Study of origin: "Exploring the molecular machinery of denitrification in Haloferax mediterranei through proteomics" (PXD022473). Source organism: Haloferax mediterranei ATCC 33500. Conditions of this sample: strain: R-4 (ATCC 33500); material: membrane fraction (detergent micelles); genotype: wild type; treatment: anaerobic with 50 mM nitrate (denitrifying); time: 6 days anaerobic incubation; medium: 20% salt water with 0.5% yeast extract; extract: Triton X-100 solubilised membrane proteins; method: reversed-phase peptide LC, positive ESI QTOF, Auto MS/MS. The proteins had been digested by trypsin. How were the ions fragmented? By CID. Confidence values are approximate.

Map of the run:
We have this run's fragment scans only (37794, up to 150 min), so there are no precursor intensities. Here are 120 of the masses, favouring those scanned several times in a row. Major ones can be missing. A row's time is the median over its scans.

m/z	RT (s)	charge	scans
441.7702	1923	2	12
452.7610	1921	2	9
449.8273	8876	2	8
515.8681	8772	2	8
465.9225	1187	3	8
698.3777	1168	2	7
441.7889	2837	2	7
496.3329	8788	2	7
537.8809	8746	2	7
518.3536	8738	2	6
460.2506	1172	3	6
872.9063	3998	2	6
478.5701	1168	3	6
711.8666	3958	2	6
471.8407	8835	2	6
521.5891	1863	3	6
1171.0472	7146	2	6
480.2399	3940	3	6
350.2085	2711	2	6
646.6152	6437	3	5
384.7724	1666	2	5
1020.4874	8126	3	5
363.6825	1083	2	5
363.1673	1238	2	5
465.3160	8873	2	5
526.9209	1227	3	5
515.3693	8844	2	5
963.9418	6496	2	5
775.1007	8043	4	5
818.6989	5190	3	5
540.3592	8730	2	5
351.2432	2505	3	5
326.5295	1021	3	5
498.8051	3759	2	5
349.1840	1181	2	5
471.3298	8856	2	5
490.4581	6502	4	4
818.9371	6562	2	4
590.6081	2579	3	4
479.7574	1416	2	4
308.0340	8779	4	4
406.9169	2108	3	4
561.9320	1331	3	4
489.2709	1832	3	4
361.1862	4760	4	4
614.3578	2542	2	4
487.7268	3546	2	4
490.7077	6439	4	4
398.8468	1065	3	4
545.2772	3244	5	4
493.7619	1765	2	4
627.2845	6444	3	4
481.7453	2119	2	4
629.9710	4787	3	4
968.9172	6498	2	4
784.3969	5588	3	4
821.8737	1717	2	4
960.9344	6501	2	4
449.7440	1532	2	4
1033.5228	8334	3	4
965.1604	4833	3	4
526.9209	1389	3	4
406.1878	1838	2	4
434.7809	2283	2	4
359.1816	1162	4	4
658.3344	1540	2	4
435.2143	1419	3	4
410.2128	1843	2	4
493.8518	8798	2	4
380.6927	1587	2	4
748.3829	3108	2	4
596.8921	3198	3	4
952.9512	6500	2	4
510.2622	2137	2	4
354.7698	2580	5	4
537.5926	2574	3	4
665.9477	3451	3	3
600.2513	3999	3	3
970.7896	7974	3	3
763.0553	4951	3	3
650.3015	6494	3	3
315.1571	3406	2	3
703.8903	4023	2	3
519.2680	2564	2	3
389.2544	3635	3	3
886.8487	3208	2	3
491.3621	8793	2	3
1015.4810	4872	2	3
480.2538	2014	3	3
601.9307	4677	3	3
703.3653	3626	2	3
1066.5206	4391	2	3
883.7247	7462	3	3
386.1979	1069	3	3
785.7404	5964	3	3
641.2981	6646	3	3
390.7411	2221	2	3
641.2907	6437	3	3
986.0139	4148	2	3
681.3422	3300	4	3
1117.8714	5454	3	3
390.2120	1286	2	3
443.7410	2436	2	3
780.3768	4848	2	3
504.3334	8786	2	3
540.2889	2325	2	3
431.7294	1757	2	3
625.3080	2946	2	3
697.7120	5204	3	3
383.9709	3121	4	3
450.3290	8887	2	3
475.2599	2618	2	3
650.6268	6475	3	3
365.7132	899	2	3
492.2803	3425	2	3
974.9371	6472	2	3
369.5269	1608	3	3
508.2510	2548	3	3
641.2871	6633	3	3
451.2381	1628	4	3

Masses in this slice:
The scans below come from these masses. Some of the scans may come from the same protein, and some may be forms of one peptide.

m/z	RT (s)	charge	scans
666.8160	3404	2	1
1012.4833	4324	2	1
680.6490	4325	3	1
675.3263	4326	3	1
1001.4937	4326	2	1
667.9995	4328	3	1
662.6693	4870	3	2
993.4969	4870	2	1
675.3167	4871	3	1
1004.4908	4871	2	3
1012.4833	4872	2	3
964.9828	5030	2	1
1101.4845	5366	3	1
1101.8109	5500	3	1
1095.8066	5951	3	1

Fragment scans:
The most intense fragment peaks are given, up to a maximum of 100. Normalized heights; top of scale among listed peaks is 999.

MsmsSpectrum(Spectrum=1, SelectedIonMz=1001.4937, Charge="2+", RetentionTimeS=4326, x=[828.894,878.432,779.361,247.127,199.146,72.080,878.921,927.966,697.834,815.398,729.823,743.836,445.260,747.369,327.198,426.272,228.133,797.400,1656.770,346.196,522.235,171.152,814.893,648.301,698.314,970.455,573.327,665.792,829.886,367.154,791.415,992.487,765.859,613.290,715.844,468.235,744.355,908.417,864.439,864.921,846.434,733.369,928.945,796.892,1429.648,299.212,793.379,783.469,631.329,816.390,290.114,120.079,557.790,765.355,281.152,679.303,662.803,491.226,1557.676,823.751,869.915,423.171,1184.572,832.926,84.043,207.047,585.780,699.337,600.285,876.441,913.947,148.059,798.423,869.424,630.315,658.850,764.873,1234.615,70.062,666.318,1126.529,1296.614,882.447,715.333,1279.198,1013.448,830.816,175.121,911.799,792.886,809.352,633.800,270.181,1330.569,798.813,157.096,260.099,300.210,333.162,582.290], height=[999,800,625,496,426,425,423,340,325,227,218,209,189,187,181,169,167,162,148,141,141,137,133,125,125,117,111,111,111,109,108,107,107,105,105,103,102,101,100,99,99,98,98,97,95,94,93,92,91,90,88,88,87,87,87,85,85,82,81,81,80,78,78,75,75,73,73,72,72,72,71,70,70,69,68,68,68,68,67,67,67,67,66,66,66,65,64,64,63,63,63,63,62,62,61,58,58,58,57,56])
Assignment: YVC[Carbamidomethyl]VPHEQLGM[Oxidation]VGAVVVE (0.99)
Fragment matches:
m/z 148.059: y1
m/z 247.127: y2
m/z 346.196: y3
m/z 445.260: y4
m/z 573.327: y6
m/z 876.441: y9
m/z 423.171: b3
m/z 522.235: b4
m/z 1013.448: b8
m/z 1126.529: b9
m/z 1330.569: b11
m/z 665.792: b11^2+
m/z 1429.648: b12
m/z 715.333: b12^2+
m/z 743.836: b13^2+
m/z 779.361: b14^2+
m/z 1656.770: b15
m/z 828.894: b15^2+
m/z 878.432: b16^2+
m/z 927.966: b17^2+
m/z 869.424: b16-H2O^2+
m/z 869.915: b16-NH3^2+
m/z 992.487: precursor-H2O^2+
m/z 157.096: internal VG
m/z 228.133: internal VGA
m/z 270.181: internal AVV
m/z 70.062: immonium P
m/z 72.080: immonium V
m/z 84.043: immonium E-H2O

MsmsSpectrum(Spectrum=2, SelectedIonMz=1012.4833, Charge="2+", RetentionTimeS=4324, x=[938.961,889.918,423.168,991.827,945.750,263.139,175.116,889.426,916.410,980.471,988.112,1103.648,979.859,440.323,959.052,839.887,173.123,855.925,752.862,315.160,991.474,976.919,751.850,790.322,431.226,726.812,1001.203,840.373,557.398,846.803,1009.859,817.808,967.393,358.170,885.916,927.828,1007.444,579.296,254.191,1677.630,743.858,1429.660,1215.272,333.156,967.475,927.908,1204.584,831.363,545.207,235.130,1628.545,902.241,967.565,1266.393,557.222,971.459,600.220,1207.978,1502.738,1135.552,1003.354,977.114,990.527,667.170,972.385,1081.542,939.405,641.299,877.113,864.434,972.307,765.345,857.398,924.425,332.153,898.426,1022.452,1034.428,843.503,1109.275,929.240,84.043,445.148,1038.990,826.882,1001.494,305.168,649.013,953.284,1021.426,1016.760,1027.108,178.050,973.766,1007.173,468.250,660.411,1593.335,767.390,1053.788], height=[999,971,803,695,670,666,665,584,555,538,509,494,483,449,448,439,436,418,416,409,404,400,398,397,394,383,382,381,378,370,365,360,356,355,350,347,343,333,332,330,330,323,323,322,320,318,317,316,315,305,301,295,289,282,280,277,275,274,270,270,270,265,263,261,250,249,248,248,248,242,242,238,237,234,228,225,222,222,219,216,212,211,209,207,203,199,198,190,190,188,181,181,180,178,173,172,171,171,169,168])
Assignment: unassigned

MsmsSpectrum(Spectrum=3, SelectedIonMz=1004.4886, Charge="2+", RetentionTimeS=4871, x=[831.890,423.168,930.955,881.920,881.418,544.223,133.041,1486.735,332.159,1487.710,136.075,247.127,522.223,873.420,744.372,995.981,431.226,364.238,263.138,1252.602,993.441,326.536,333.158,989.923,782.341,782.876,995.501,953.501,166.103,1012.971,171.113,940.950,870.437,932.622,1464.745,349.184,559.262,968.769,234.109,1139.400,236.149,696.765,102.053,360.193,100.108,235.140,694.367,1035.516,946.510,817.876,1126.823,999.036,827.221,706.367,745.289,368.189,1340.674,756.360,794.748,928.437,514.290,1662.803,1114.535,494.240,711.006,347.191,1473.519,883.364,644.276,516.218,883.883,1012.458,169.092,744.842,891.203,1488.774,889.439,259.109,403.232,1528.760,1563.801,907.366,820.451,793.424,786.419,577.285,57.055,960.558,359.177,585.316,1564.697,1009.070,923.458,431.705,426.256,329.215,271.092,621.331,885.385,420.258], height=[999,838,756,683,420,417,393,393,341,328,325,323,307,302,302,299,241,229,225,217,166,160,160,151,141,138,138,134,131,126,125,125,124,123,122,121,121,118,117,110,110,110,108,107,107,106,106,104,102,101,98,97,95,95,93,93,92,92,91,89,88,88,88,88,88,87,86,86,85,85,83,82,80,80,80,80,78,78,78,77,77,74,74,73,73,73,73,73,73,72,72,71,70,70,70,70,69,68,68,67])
Assignment: unknown

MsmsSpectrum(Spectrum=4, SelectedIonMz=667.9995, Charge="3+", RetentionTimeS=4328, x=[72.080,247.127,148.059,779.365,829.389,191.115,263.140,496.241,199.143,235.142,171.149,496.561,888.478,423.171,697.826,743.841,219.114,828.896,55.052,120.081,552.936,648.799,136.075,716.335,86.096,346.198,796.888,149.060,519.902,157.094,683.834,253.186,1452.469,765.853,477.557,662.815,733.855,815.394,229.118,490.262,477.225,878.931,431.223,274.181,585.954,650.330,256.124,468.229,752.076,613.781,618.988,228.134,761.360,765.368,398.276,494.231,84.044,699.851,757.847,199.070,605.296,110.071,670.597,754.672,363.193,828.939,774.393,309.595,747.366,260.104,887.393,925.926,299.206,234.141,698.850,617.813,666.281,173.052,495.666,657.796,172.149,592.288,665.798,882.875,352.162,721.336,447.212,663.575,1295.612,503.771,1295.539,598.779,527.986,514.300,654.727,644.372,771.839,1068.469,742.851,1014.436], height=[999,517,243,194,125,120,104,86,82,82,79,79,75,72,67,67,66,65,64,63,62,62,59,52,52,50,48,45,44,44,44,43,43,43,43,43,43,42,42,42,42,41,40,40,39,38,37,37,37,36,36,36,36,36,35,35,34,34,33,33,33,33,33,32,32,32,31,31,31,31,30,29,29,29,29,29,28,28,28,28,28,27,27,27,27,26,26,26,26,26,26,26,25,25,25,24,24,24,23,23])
Same neutral mass as scan 1, in a different charge state and at about the same time. Recurring here: scan 1's b3, b11^2+, b13^2+, b14^2+, b15^2+, y1, y2 and y3.
Assignment: YVC[Carbamidomethyl]VPHEQLGM[Oxidation]VGAVVVE (0.99)
Fragment matches:
m/z 148.059: y1
m/z 247.127: y2
m/z 346.198: y3
m/z 263.140: b2
m/z 423.171: b3
m/z 592.288: b10^2+
m/z 665.798: b11^2+
m/z 743.841: b13^2+
m/z 779.365: b14^2+
m/z 828.896: b15^2+
m/z 229.118: y2-H2O
m/z 683.834: y13-NH3^2+
m/z 235.142: a2
m/z 171.149: internal VV-CO
m/z 199.143: internal VV
m/z 228.134: internal VGA
m/z 260.104: internal VC[Carbamidomethyl]
m/z 72.080: immonium V
m/z 84.044: immonium E-H2O
m/z 86.096: immonium L/I
m/z 110.071: immonium H
m/z 136.075: immonium Y
m/z 149.060: y1 isotope

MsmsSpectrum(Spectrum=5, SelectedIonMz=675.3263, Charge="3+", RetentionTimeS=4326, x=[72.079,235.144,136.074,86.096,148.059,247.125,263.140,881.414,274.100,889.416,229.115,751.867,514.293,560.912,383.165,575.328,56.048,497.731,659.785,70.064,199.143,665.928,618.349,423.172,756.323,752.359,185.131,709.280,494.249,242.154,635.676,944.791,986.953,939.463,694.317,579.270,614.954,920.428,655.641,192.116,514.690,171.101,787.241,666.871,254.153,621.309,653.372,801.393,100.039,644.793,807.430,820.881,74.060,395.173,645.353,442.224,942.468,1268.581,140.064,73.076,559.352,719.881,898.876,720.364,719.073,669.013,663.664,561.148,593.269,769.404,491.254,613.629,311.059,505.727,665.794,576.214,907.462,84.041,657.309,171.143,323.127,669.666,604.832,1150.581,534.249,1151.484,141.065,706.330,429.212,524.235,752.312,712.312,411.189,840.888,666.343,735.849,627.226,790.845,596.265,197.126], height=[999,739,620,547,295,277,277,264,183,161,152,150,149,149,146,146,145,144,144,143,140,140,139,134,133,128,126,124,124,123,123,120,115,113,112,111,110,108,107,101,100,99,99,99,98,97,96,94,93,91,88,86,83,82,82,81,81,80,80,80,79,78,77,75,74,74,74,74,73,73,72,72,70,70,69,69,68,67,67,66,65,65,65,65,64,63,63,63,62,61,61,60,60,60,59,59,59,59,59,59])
Assignment: YVC[Carbamidomethyl]VPHEQLGM[Oxidation]VGAVVVE with a sodium ion in place of a proton (+21.982 Da); the site is not settled (0.30) / other (0.70)
Fragment matches:
m/z 148.059: y1
m/z 247.125: y2
m/z 751.867: y14^2+
m/z 801.393: y15^2+
m/z 881.414: y16^2+
m/z 263.140: b2
m/z 423.172: b3
m/z 889.416: b16^2+
m/z 229.115: y2-H2O
m/z 235.144: a2
m/z 395.173: a3
m/z 70.064: immonium P
m/z 72.079: immonium V
m/z 86.096: immonium L/I
m/z 136.074: immonium Y

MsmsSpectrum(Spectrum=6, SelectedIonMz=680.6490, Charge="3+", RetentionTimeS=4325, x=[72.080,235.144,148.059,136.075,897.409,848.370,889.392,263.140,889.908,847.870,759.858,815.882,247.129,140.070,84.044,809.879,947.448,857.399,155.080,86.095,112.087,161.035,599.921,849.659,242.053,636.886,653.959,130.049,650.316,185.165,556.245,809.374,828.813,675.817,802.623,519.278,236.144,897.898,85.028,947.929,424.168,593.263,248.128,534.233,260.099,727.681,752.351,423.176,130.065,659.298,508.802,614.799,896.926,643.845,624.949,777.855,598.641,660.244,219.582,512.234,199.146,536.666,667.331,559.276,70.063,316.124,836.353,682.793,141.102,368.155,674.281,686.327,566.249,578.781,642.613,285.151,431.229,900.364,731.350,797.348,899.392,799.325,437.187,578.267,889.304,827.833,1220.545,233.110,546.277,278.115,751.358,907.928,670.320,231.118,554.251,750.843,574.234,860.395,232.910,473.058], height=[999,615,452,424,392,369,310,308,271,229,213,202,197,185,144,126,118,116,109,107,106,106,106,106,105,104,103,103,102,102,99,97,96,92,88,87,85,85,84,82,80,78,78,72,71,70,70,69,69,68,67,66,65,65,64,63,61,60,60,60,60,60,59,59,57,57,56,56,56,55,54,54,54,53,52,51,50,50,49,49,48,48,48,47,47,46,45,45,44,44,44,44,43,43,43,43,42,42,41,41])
Assignment: YVC[Carbamidomethyl]VPHEQLGM[Oxidation]VGAVVVE and a calcium ion in place of two protons (+37.947 Da), position not fixed by the fragments (0.40) / other (0.60)
Fragment matches:
m/z 148.059: y1
m/z 247.129: y2
m/z 759.858: y14^2+
m/z 809.374: y15^2+
m/z 889.392: y16^2+
m/z 263.140: b2
m/z 423.176: b3
m/z 847.870: b15^2+
m/z 897.409: b16^2+
m/z 130.049: y1-H2O
m/z 750.843: y14-H2O^2+
m/z 857.399: y16-CH4SO^2+
m/z 574.234: b9-NH3^2+
m/z 235.144: a2
m/z 199.146: internal VV
m/z 70.063: immonium P
m/z 72.080: immonium V
m/z 84.044: immonium E-H2O
m/z 86.095: immonium L/I
m/z 136.075: immonium Y
m/z 809.879: y15^2+ isotope
m/z 848.370: b15^2+ isotope

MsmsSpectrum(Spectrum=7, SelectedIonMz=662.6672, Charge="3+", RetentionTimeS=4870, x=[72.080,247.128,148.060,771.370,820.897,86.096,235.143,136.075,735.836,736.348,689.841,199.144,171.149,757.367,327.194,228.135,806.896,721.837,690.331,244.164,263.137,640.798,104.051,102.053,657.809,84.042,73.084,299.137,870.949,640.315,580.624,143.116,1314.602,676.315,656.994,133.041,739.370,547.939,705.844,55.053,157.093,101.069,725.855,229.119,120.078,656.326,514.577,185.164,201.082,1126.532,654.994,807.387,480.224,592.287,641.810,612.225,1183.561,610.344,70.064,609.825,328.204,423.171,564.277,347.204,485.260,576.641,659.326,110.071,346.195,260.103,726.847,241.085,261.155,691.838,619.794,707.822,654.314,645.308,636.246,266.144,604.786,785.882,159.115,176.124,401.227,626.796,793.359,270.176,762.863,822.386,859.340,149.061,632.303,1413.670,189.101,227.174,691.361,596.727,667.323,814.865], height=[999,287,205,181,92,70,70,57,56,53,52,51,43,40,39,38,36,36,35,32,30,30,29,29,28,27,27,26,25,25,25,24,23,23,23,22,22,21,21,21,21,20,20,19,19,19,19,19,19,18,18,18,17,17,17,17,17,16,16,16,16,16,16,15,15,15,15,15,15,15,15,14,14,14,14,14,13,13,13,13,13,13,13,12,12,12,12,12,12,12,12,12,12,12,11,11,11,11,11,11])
Against scan 1, this peptide measures about 15.99 Da lighter. The peaks in common include that scan's b3, b9, y1, y2 and y3. Shifted by that mass, divided by the ion's charge: that scan's b11 to 1314.602, b11^2+ to 657.809, b12 to 1413.670, b13^2+ to 735.836, b14^2+ to 771.370.
Assignment: YVC[Carbamidomethyl]VPHEQLGMVGAVVVE (0.99)
Fragment matches:
m/z 148.060: y1
m/z 247.128: y2
m/z 346.195: y3
m/z 263.137: b2
m/z 423.171: b3
m/z 1126.532: b9
m/z 1183.561: b10
m/z 592.287: b10^2+
m/z 1314.602: b11
m/z 657.809: b11^2+
m/z 1413.670: b12
m/z 735.836: b13^2+
m/z 771.370: b14^2+
m/z 820.897: b15^2+
m/z 229.119: y2-H2O
m/z 726.847: b13-H2O^2+
m/z 762.863: b14-NH3^2+
m/z 235.143: a2
m/z 656.994: precursor-NH3^3+
m/z 171.149: internal VV-CO
m/z 199.144: internal VV
m/z 228.135: internal VGA
m/z 70.064: immonium P
m/z 72.080: immonium V
m/z 86.096: immonium L/I
m/z 101.069: immonium Q
m/z 102.053: immonium E
m/z 104.051: immonium M
m/z 110.071: immonium H
m/z 133.041: immonium C(cam)
m/z 136.075: immonium Y
m/z 73.084: immonium V isotope
m/z 149.061: y1 isotope

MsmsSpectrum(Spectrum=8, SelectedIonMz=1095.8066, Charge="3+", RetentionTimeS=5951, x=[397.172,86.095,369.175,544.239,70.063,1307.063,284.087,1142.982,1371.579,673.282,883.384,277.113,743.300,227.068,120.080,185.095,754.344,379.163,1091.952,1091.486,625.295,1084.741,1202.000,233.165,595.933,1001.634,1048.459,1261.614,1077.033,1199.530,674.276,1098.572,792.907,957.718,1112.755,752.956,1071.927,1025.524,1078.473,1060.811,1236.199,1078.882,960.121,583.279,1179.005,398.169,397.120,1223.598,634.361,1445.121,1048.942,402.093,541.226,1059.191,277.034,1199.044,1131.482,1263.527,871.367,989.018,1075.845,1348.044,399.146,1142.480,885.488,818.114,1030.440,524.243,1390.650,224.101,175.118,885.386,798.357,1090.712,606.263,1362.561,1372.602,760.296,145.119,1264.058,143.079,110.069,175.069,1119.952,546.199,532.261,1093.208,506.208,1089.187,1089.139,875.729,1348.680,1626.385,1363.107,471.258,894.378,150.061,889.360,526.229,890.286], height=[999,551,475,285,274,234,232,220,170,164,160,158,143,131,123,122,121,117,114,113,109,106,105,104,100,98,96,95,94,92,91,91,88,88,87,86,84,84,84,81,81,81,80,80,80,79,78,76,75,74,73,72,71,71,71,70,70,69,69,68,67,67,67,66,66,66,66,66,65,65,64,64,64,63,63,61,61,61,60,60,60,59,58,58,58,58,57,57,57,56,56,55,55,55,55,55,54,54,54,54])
Assignment: EN[Ammonia-loss]GLFESEITSTEGHTFEYTFEETGEYR (0.70) / other (0.30)
Fragment matches:
m/z 175.118: y1
m/z 524.243: y4
m/z 625.295: y5
m/z 754.344: y6
m/z 883.384: y7
m/z 1030.440: y8
m/z 1131.482: y9
m/z 1048.459: y17^2+
m/z 1091.952: y18^2+
m/z 1142.480: y19^2+
m/z 1199.044: y20^2+
m/z 1263.527: y21^2+
m/z 1307.063: y22^2+
m/z 1371.579: y23^2+
m/z 1445.121: y24^2+
m/z 227.068: b2
m/z 284.087: b3
m/z 397.172: b4
m/z 544.239: b5
m/z 673.282: b6
m/z 889.360: b8
m/z 1202.000: b21^2+
m/z 1362.561: y23-H2O^2+
m/z 379.163: b4-H2O
m/z 526.229: b5-H2O
m/z 743.300: b7-NH3
m/z 1119.952: b20-NH3^2+
m/z 1372.602: b24-H2O^2+
m/z 369.175: a4
m/z 541.226: internal TFEY
m/z 86.095: immonium L/I
m/z 110.069: immonium H
m/z 120.080: immonium F

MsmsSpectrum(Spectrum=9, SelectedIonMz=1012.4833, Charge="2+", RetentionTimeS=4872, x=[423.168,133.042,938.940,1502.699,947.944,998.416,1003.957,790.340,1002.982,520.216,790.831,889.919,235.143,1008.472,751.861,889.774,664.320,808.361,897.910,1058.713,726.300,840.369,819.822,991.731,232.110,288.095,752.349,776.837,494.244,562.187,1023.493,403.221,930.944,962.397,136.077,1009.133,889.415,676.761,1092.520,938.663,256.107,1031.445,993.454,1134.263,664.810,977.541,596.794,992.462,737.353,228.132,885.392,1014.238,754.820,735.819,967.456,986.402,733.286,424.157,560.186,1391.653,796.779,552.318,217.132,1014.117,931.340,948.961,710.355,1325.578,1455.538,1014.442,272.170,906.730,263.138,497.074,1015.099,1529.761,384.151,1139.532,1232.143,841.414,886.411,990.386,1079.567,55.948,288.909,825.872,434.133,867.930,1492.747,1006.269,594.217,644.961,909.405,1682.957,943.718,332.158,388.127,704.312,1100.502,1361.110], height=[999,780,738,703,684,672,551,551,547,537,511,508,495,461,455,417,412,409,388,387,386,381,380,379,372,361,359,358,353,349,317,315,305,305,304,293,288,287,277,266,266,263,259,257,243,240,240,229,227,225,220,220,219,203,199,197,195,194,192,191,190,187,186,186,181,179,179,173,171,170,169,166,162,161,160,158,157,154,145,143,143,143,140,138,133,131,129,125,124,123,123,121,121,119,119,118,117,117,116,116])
Assignment: not identified

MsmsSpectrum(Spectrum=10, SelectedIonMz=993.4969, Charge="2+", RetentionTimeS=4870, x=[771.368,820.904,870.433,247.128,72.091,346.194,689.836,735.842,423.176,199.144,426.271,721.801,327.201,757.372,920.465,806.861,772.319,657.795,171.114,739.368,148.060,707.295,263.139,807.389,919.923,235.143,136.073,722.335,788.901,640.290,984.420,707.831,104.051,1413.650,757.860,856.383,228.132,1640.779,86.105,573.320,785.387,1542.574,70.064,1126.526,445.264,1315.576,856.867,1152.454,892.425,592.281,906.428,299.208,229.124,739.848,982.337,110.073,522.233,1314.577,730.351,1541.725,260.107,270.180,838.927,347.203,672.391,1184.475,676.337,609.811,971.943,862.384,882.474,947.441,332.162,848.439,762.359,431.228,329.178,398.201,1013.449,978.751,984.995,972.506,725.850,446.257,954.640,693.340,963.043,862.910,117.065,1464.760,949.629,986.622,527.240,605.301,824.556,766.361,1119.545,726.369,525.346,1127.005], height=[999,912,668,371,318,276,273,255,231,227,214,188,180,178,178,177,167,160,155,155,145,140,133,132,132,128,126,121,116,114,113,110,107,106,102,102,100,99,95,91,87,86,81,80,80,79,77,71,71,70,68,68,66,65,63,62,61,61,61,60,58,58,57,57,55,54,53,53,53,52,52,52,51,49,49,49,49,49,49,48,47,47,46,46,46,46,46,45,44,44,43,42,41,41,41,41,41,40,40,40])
Same neutral mass as scan 7, in a different charge state and at about the same time. Recurring here: that scan's b11^2+, b12, b13^2+, b14^2+, b15^2+, y1, y2 and y3.
Assignment: YVC[Carbamidomethyl]VPHEQLGMVGAVVVE (0.99)
Fragment matches:
m/z 148.060: y1
m/z 247.128: y2
m/z 346.194: y3
m/z 445.264: y4
m/z 573.320: y6
m/z 672.391: y7
m/z 1464.760: y14
m/z 263.139: b2
m/z 423.176: b3
m/z 522.233: b4
m/z 1013.449: b8
m/z 1126.526: b9
m/z 592.281: b10^2+
m/z 1314.577: b11
m/z 657.795: b11^2+
m/z 1413.650: b12
m/z 735.842: b13^2+
m/z 1541.725: b14
m/z 771.368: b14^2+
m/z 1640.779: b15
m/z 820.904: b15^2+
m/z 870.433: b16^2+
m/z 762.359: b14-H2O^2+
m/z 235.143: a2
m/z 984.995: precursor-NH3^2+
m/z 171.114: internal LG
m/z 199.144: internal VV
m/z 228.132: internal VGA
m/z 260.107: internal VC[Carbamidomethyl]
m/z 270.180: internal AVV
m/z 327.201: internal VGAV
m/z 605.301: internal PHEQL
m/z 70.064: immonium P
m/z 104.051: immonium M
m/z 110.073: immonium H
m/z 136.073: immonium Y
m/z 1315.576: b11 isotope

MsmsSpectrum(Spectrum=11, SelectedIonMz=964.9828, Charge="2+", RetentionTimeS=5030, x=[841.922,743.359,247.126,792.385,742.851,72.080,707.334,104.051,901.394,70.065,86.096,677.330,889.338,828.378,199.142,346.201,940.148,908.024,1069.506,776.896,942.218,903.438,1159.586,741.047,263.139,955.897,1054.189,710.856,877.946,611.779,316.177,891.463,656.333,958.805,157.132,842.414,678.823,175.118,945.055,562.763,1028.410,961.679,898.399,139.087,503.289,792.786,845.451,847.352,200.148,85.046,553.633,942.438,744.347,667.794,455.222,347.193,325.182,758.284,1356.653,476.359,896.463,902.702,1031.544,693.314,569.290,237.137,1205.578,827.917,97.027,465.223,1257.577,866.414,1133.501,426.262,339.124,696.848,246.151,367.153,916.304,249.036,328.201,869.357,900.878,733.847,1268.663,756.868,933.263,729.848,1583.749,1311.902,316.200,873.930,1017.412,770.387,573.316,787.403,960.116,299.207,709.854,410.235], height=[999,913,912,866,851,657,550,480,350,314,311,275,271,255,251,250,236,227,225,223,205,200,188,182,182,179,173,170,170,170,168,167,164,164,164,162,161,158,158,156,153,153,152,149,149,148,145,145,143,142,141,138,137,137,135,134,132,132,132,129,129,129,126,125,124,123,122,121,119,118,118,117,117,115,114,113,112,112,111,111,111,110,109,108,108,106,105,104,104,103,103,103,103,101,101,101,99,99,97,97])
Against scan 10, this peptide measures about 57.03 Da lighter. Shared peaks include that scan's b2, y2, y3 and y6. Shifted by that mass, divided by the ion's charge: scan 10's b9 to 1069.506, b11 to 1257.577, b13^2+ to 707.334, b14^2+ to 742.851, b15 to 1583.749.
Assignment: YVCVPHEQLGMVGAVVVE (0.99)
Fragment matches:
m/z 247.126: y2
m/z 346.201: y3
m/z 573.316: y6
m/z 263.139: b2
m/z 465.223: b4
m/z 828.378: b7
m/z 1069.506: b9
m/z 1257.577: b11
m/z 1356.653: b12
m/z 678.823: b12^2+
m/z 707.334: b13^2+
m/z 742.851: b14^2+
m/z 1583.749: b15
m/z 792.385: b15^2+
m/z 841.922: b16^2+
m/z 891.463: b17^2+
m/z 733.847: b14-H2O^2+
m/z 70.065: immonium P
m/z 72.080: immonium V
m/z 86.096: immonium L/I
m/z 104.051: immonium M
m/z 743.359: b14^2+ isotope

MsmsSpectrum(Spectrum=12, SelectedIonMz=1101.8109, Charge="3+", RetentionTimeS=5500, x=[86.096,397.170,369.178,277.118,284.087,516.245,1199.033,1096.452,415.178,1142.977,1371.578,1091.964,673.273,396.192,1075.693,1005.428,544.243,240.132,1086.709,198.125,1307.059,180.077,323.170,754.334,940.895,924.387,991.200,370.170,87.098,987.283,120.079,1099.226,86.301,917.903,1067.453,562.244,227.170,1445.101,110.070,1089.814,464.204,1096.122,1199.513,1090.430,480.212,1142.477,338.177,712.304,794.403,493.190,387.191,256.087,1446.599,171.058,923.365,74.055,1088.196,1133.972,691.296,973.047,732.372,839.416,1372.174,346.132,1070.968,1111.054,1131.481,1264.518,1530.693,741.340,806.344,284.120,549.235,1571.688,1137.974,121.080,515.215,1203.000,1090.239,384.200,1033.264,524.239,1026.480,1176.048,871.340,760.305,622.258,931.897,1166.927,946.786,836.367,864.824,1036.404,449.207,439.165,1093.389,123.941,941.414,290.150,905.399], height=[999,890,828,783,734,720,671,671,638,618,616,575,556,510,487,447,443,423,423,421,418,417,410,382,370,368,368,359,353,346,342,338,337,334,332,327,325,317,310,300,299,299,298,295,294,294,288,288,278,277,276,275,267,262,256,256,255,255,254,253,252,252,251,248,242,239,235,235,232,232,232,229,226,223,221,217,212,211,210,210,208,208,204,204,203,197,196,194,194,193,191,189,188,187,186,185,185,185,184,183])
Assignment: EN[Deamidated]GLFESEITSTEGHTFEYTFEETGEYR (0.85) / other (0.15)
Fragment matches:
m/z 338.177: y2
m/z 524.239: y4
m/z 754.334: y6
m/z 1131.481: y9
m/z 712.304: y11^2+
m/z 836.367: y13^2+
m/z 1091.964: y18^2+
m/z 1142.477: y19^2+
m/z 1199.033: y20^2+
m/z 1307.059: y22^2+
m/z 1371.578: y23^2+
m/z 1445.101: y24^2+
m/z 415.178: b4
m/z 562.244: b5
m/z 691.296: b6
m/z 940.895: b17^2+
m/z 1005.428: b18^2+
m/z 449.207: y3-H2O
m/z 924.387: y15-H2O^2+
m/z 1133.972: y19-NH3^2+
m/z 284.087: b3-H2O
m/z 397.170: b4-H2O
m/z 544.243: b5-H2O
m/z 673.273: b6-H2O
m/z 760.305: b7-H2O
m/z 931.897: b17-H2O^2+
m/z 1096.122: precursor-NH3^3+
m/z 493.190: internal FESE
m/z 86.096: immonium L/I
m/z 110.070: immonium H
m/z 120.079: immonium F
m/z 1096.452: precursor-NH3^3+ isotope
m/z 1142.977: y19^2+ isotope

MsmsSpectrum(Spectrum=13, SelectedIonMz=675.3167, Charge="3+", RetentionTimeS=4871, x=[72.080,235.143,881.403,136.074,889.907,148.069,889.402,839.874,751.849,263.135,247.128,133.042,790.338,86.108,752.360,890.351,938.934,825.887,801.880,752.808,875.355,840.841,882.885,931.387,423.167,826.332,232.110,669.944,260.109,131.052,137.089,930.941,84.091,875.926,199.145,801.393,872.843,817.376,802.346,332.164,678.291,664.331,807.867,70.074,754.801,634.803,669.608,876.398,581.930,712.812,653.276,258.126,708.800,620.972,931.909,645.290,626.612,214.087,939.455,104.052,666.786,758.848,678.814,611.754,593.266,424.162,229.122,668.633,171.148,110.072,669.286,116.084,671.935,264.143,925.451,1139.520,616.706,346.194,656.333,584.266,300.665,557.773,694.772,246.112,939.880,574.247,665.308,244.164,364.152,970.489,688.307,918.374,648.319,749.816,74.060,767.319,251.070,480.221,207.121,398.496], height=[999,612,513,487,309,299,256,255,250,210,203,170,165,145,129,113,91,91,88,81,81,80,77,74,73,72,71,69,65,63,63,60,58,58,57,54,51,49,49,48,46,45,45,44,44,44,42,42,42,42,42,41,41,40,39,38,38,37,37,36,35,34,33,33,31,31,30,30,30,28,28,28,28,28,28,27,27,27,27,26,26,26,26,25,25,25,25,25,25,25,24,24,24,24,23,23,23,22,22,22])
Assignment: YVC[Carbamidomethyl]VPHEQLGMVGAVVVE and a calcium ion in place of two protons (+37.947 Da), position not fixed by the fragments (0.40) / other (0.60)
Fragment matches:
m/z 247.128: y2
m/z 346.194: y3
m/z 751.849: y14^2+
m/z 801.393: y15^2+
m/z 881.403: y16^2+
m/z 930.941: y17^2+
m/z 263.135: b2
m/z 423.167: b3
m/z 790.338: b14^2+
m/z 839.874: b15^2+
m/z 889.402: b16^2+
m/z 938.934: b17^2+
m/z 229.122: y2-H2O
m/z 235.143: a2
m/z 171.148: internal VV-CO
m/z 199.145: internal VV
m/z 72.080: immonium V
m/z 104.052: immonium M
m/z 110.072: immonium H
m/z 133.042: immonium C(cam)
m/z 136.074: immonium Y
m/z 889.907: b16^2+ isotope

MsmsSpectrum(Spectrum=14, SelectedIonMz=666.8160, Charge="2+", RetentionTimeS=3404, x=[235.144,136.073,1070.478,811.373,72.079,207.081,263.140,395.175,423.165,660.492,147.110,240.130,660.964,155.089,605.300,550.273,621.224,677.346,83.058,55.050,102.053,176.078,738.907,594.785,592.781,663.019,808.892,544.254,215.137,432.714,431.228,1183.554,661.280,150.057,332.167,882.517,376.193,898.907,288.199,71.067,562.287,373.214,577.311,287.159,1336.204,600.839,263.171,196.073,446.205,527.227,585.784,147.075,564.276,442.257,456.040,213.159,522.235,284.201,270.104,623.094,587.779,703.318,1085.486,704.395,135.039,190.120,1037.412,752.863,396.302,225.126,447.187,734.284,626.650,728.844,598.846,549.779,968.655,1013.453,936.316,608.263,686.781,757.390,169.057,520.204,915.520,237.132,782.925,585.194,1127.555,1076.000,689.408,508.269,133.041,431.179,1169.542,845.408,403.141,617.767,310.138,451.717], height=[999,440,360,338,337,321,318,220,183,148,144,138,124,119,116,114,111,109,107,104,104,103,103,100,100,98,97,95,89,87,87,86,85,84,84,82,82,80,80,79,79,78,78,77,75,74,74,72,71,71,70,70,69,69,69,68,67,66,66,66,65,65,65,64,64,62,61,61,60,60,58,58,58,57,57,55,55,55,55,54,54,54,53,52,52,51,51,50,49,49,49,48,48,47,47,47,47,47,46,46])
Against scan 10, this peptide measures about 653.36 Da lighter. Shared peaks include that scan's b2, b3, b4 and b8.
Assignment: YVC[Carbamidomethyl]VPHEQLGM (0.90)
Fragment matches:
m/z 150.057: y1
m/z 207.081: y2
m/z 811.373: y7
m/z 1070.478: y9
m/z 1169.542: y10
m/z 263.140: b2
m/z 423.165: b3
m/z 522.235: b4
m/z 1013.453: b8
m/z 1183.554: b10
m/z 527.227: y9-NH3^2+
m/z 235.144: a2
m/z 395.175: a3
m/z 605.300: internal PHEQL
m/z 72.079: immonium V
m/z 136.073: immonium Y

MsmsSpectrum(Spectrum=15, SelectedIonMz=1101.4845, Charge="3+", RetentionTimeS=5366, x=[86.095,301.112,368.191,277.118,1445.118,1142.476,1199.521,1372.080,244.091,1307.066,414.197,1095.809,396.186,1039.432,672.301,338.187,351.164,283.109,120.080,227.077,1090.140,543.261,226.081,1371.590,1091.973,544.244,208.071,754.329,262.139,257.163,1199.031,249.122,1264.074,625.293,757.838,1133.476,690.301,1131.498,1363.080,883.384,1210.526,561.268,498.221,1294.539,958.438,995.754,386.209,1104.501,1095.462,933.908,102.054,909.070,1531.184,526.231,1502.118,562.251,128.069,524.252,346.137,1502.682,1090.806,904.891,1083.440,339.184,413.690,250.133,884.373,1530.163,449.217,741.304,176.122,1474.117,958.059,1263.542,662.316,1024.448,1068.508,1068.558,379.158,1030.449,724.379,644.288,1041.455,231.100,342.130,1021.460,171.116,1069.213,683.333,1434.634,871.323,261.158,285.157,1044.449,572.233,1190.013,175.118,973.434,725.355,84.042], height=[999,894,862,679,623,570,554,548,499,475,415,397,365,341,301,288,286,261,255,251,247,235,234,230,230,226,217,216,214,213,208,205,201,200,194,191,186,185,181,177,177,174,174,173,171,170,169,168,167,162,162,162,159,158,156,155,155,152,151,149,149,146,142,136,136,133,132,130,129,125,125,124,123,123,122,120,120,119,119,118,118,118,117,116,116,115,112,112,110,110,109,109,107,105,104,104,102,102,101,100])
Compared with scan 12, the neutral mass is about 0.98 Da lighter. The peaks in common include that scan's y6, y9, y18^2+, y19^2+, y20^2+, y22^2+, y23^2+ and y24^2+. Moved by the same mass: scan 12's b4 to 414.197, b5 to 561.268, b6 to 690.301.
Assignment: ENGLFESEITSTEGHTFEYTFEETGEYR (0.99)
Fragment matches:
m/z 175.118: y1
m/z 338.187: y2
m/z 524.252: y4
m/z 625.293: y5
m/z 754.329: y6
m/z 883.384: y7
m/z 1030.449: y8
m/z 1131.498: y9
m/z 1294.539: y10
m/z 904.891: y14^2+
m/z 1091.973: y18^2+
m/z 1142.476: y19^2+
m/z 1199.031: y20^2+
m/z 1263.542: y21^2+
m/z 1307.066: y22^2+
m/z 1371.590: y23^2+
m/z 1445.118: y24^2+
m/z 1530.163: y26^2+
m/z 244.091: b2
m/z 301.112: b3
m/z 414.197: b4
m/z 561.268: b5
m/z 690.301: b6
m/z 1210.526: b21^2+
m/z 449.217: y3-H2O
m/z 1039.432: y17-H2O^2+
m/z 1083.440: y18-NH3^2+
m/z 1133.476: y19-H2O^2+
m/z 1190.013: y20-H2O^2+
m/z 1363.080: y23-NH3^2+
m/z 226.081: b2-H2O
m/z 396.186: b4-H2O
m/z 543.261: b5-H2O
m/z 544.244: b5-NH3
m/z 672.301: b6-H2O
m/z 1474.117: b26-H2O^2+
m/z 102.054: a1
m/z 662.316: a6
m/z 1095.462: precursor-H2O^3+
m/z 1095.809: precursor-NH3^3+
m/z 249.122: internal TF
m/z 261.158: internal LF
m/z 277.118: internal FE
m/z 285.157: internal NGL
m/z 86.095: immonium L/I
m/z 120.080: immonium F

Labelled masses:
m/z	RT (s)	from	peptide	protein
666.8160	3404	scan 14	YVC[Carbamidomethyl]VPHEQLGM	hcp5
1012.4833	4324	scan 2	unassigned	-
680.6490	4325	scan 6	YVC[Carbamidomethyl]VPHEQLGM[Oxidation]VGAVVVE, carrying a calcium ion in place of two protons (+37.947 Da) at an undetermined site (only a guess)	hcp5, if the peptide is right
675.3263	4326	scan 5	YVC[Carbamidomethyl]VPHEQLGM[Oxidation]VGAVVVE + a sodium ion in place of a proton (+21.982 Da) (site open) (only a guess)	hcp5, if the peptide is right
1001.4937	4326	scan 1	YVC[Carbamidomethyl]VPHEQLGM[Oxidation]VGAVVVE	hcp5
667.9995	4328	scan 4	YVC[Carbamidomethyl]VPHEQLGM[Oxidation]VGAVVVE	hcp5
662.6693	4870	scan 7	YVC[Carbamidomethyl]VPHEQLGMVGAVVVE	hcp5
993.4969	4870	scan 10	YVC[Carbamidomethyl]VPHEQLGMVGAVVVE	hcp5
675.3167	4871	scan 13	YVC[Carbamidomethyl]VPHEQLGMVGAVVVE with a calcium ion in place of two protons (+37.947 Da); the site is not settled (only a guess)	hcp5, if the peptide is right
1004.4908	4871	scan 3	unassigned	-
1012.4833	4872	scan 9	unassigned	-
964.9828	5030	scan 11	YVCVPHEQLGMVGAVVVE	hcp5
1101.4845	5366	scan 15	ENGLFESEITSTEGHTFEYTFEETGEYR	hcp5
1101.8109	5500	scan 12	EN[Deamidated]GLFESEITSTEGHTFEYTFEETGEYR	hcp5
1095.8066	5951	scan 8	EN[Ammonia-loss]GLFESEITSTEGHTFEYTFEETGEYR (uncertain)	hcp5, if the peptide is right

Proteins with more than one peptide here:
- Scans 1, 4, 7, 10, 11, 12, 14 and 15: 3 peptides of Halocyanin (hcp5, I3R3N3). These scans cover residues 121-166 of its 166 residues. Scans 5, 6, 8 and 13 may belong here too.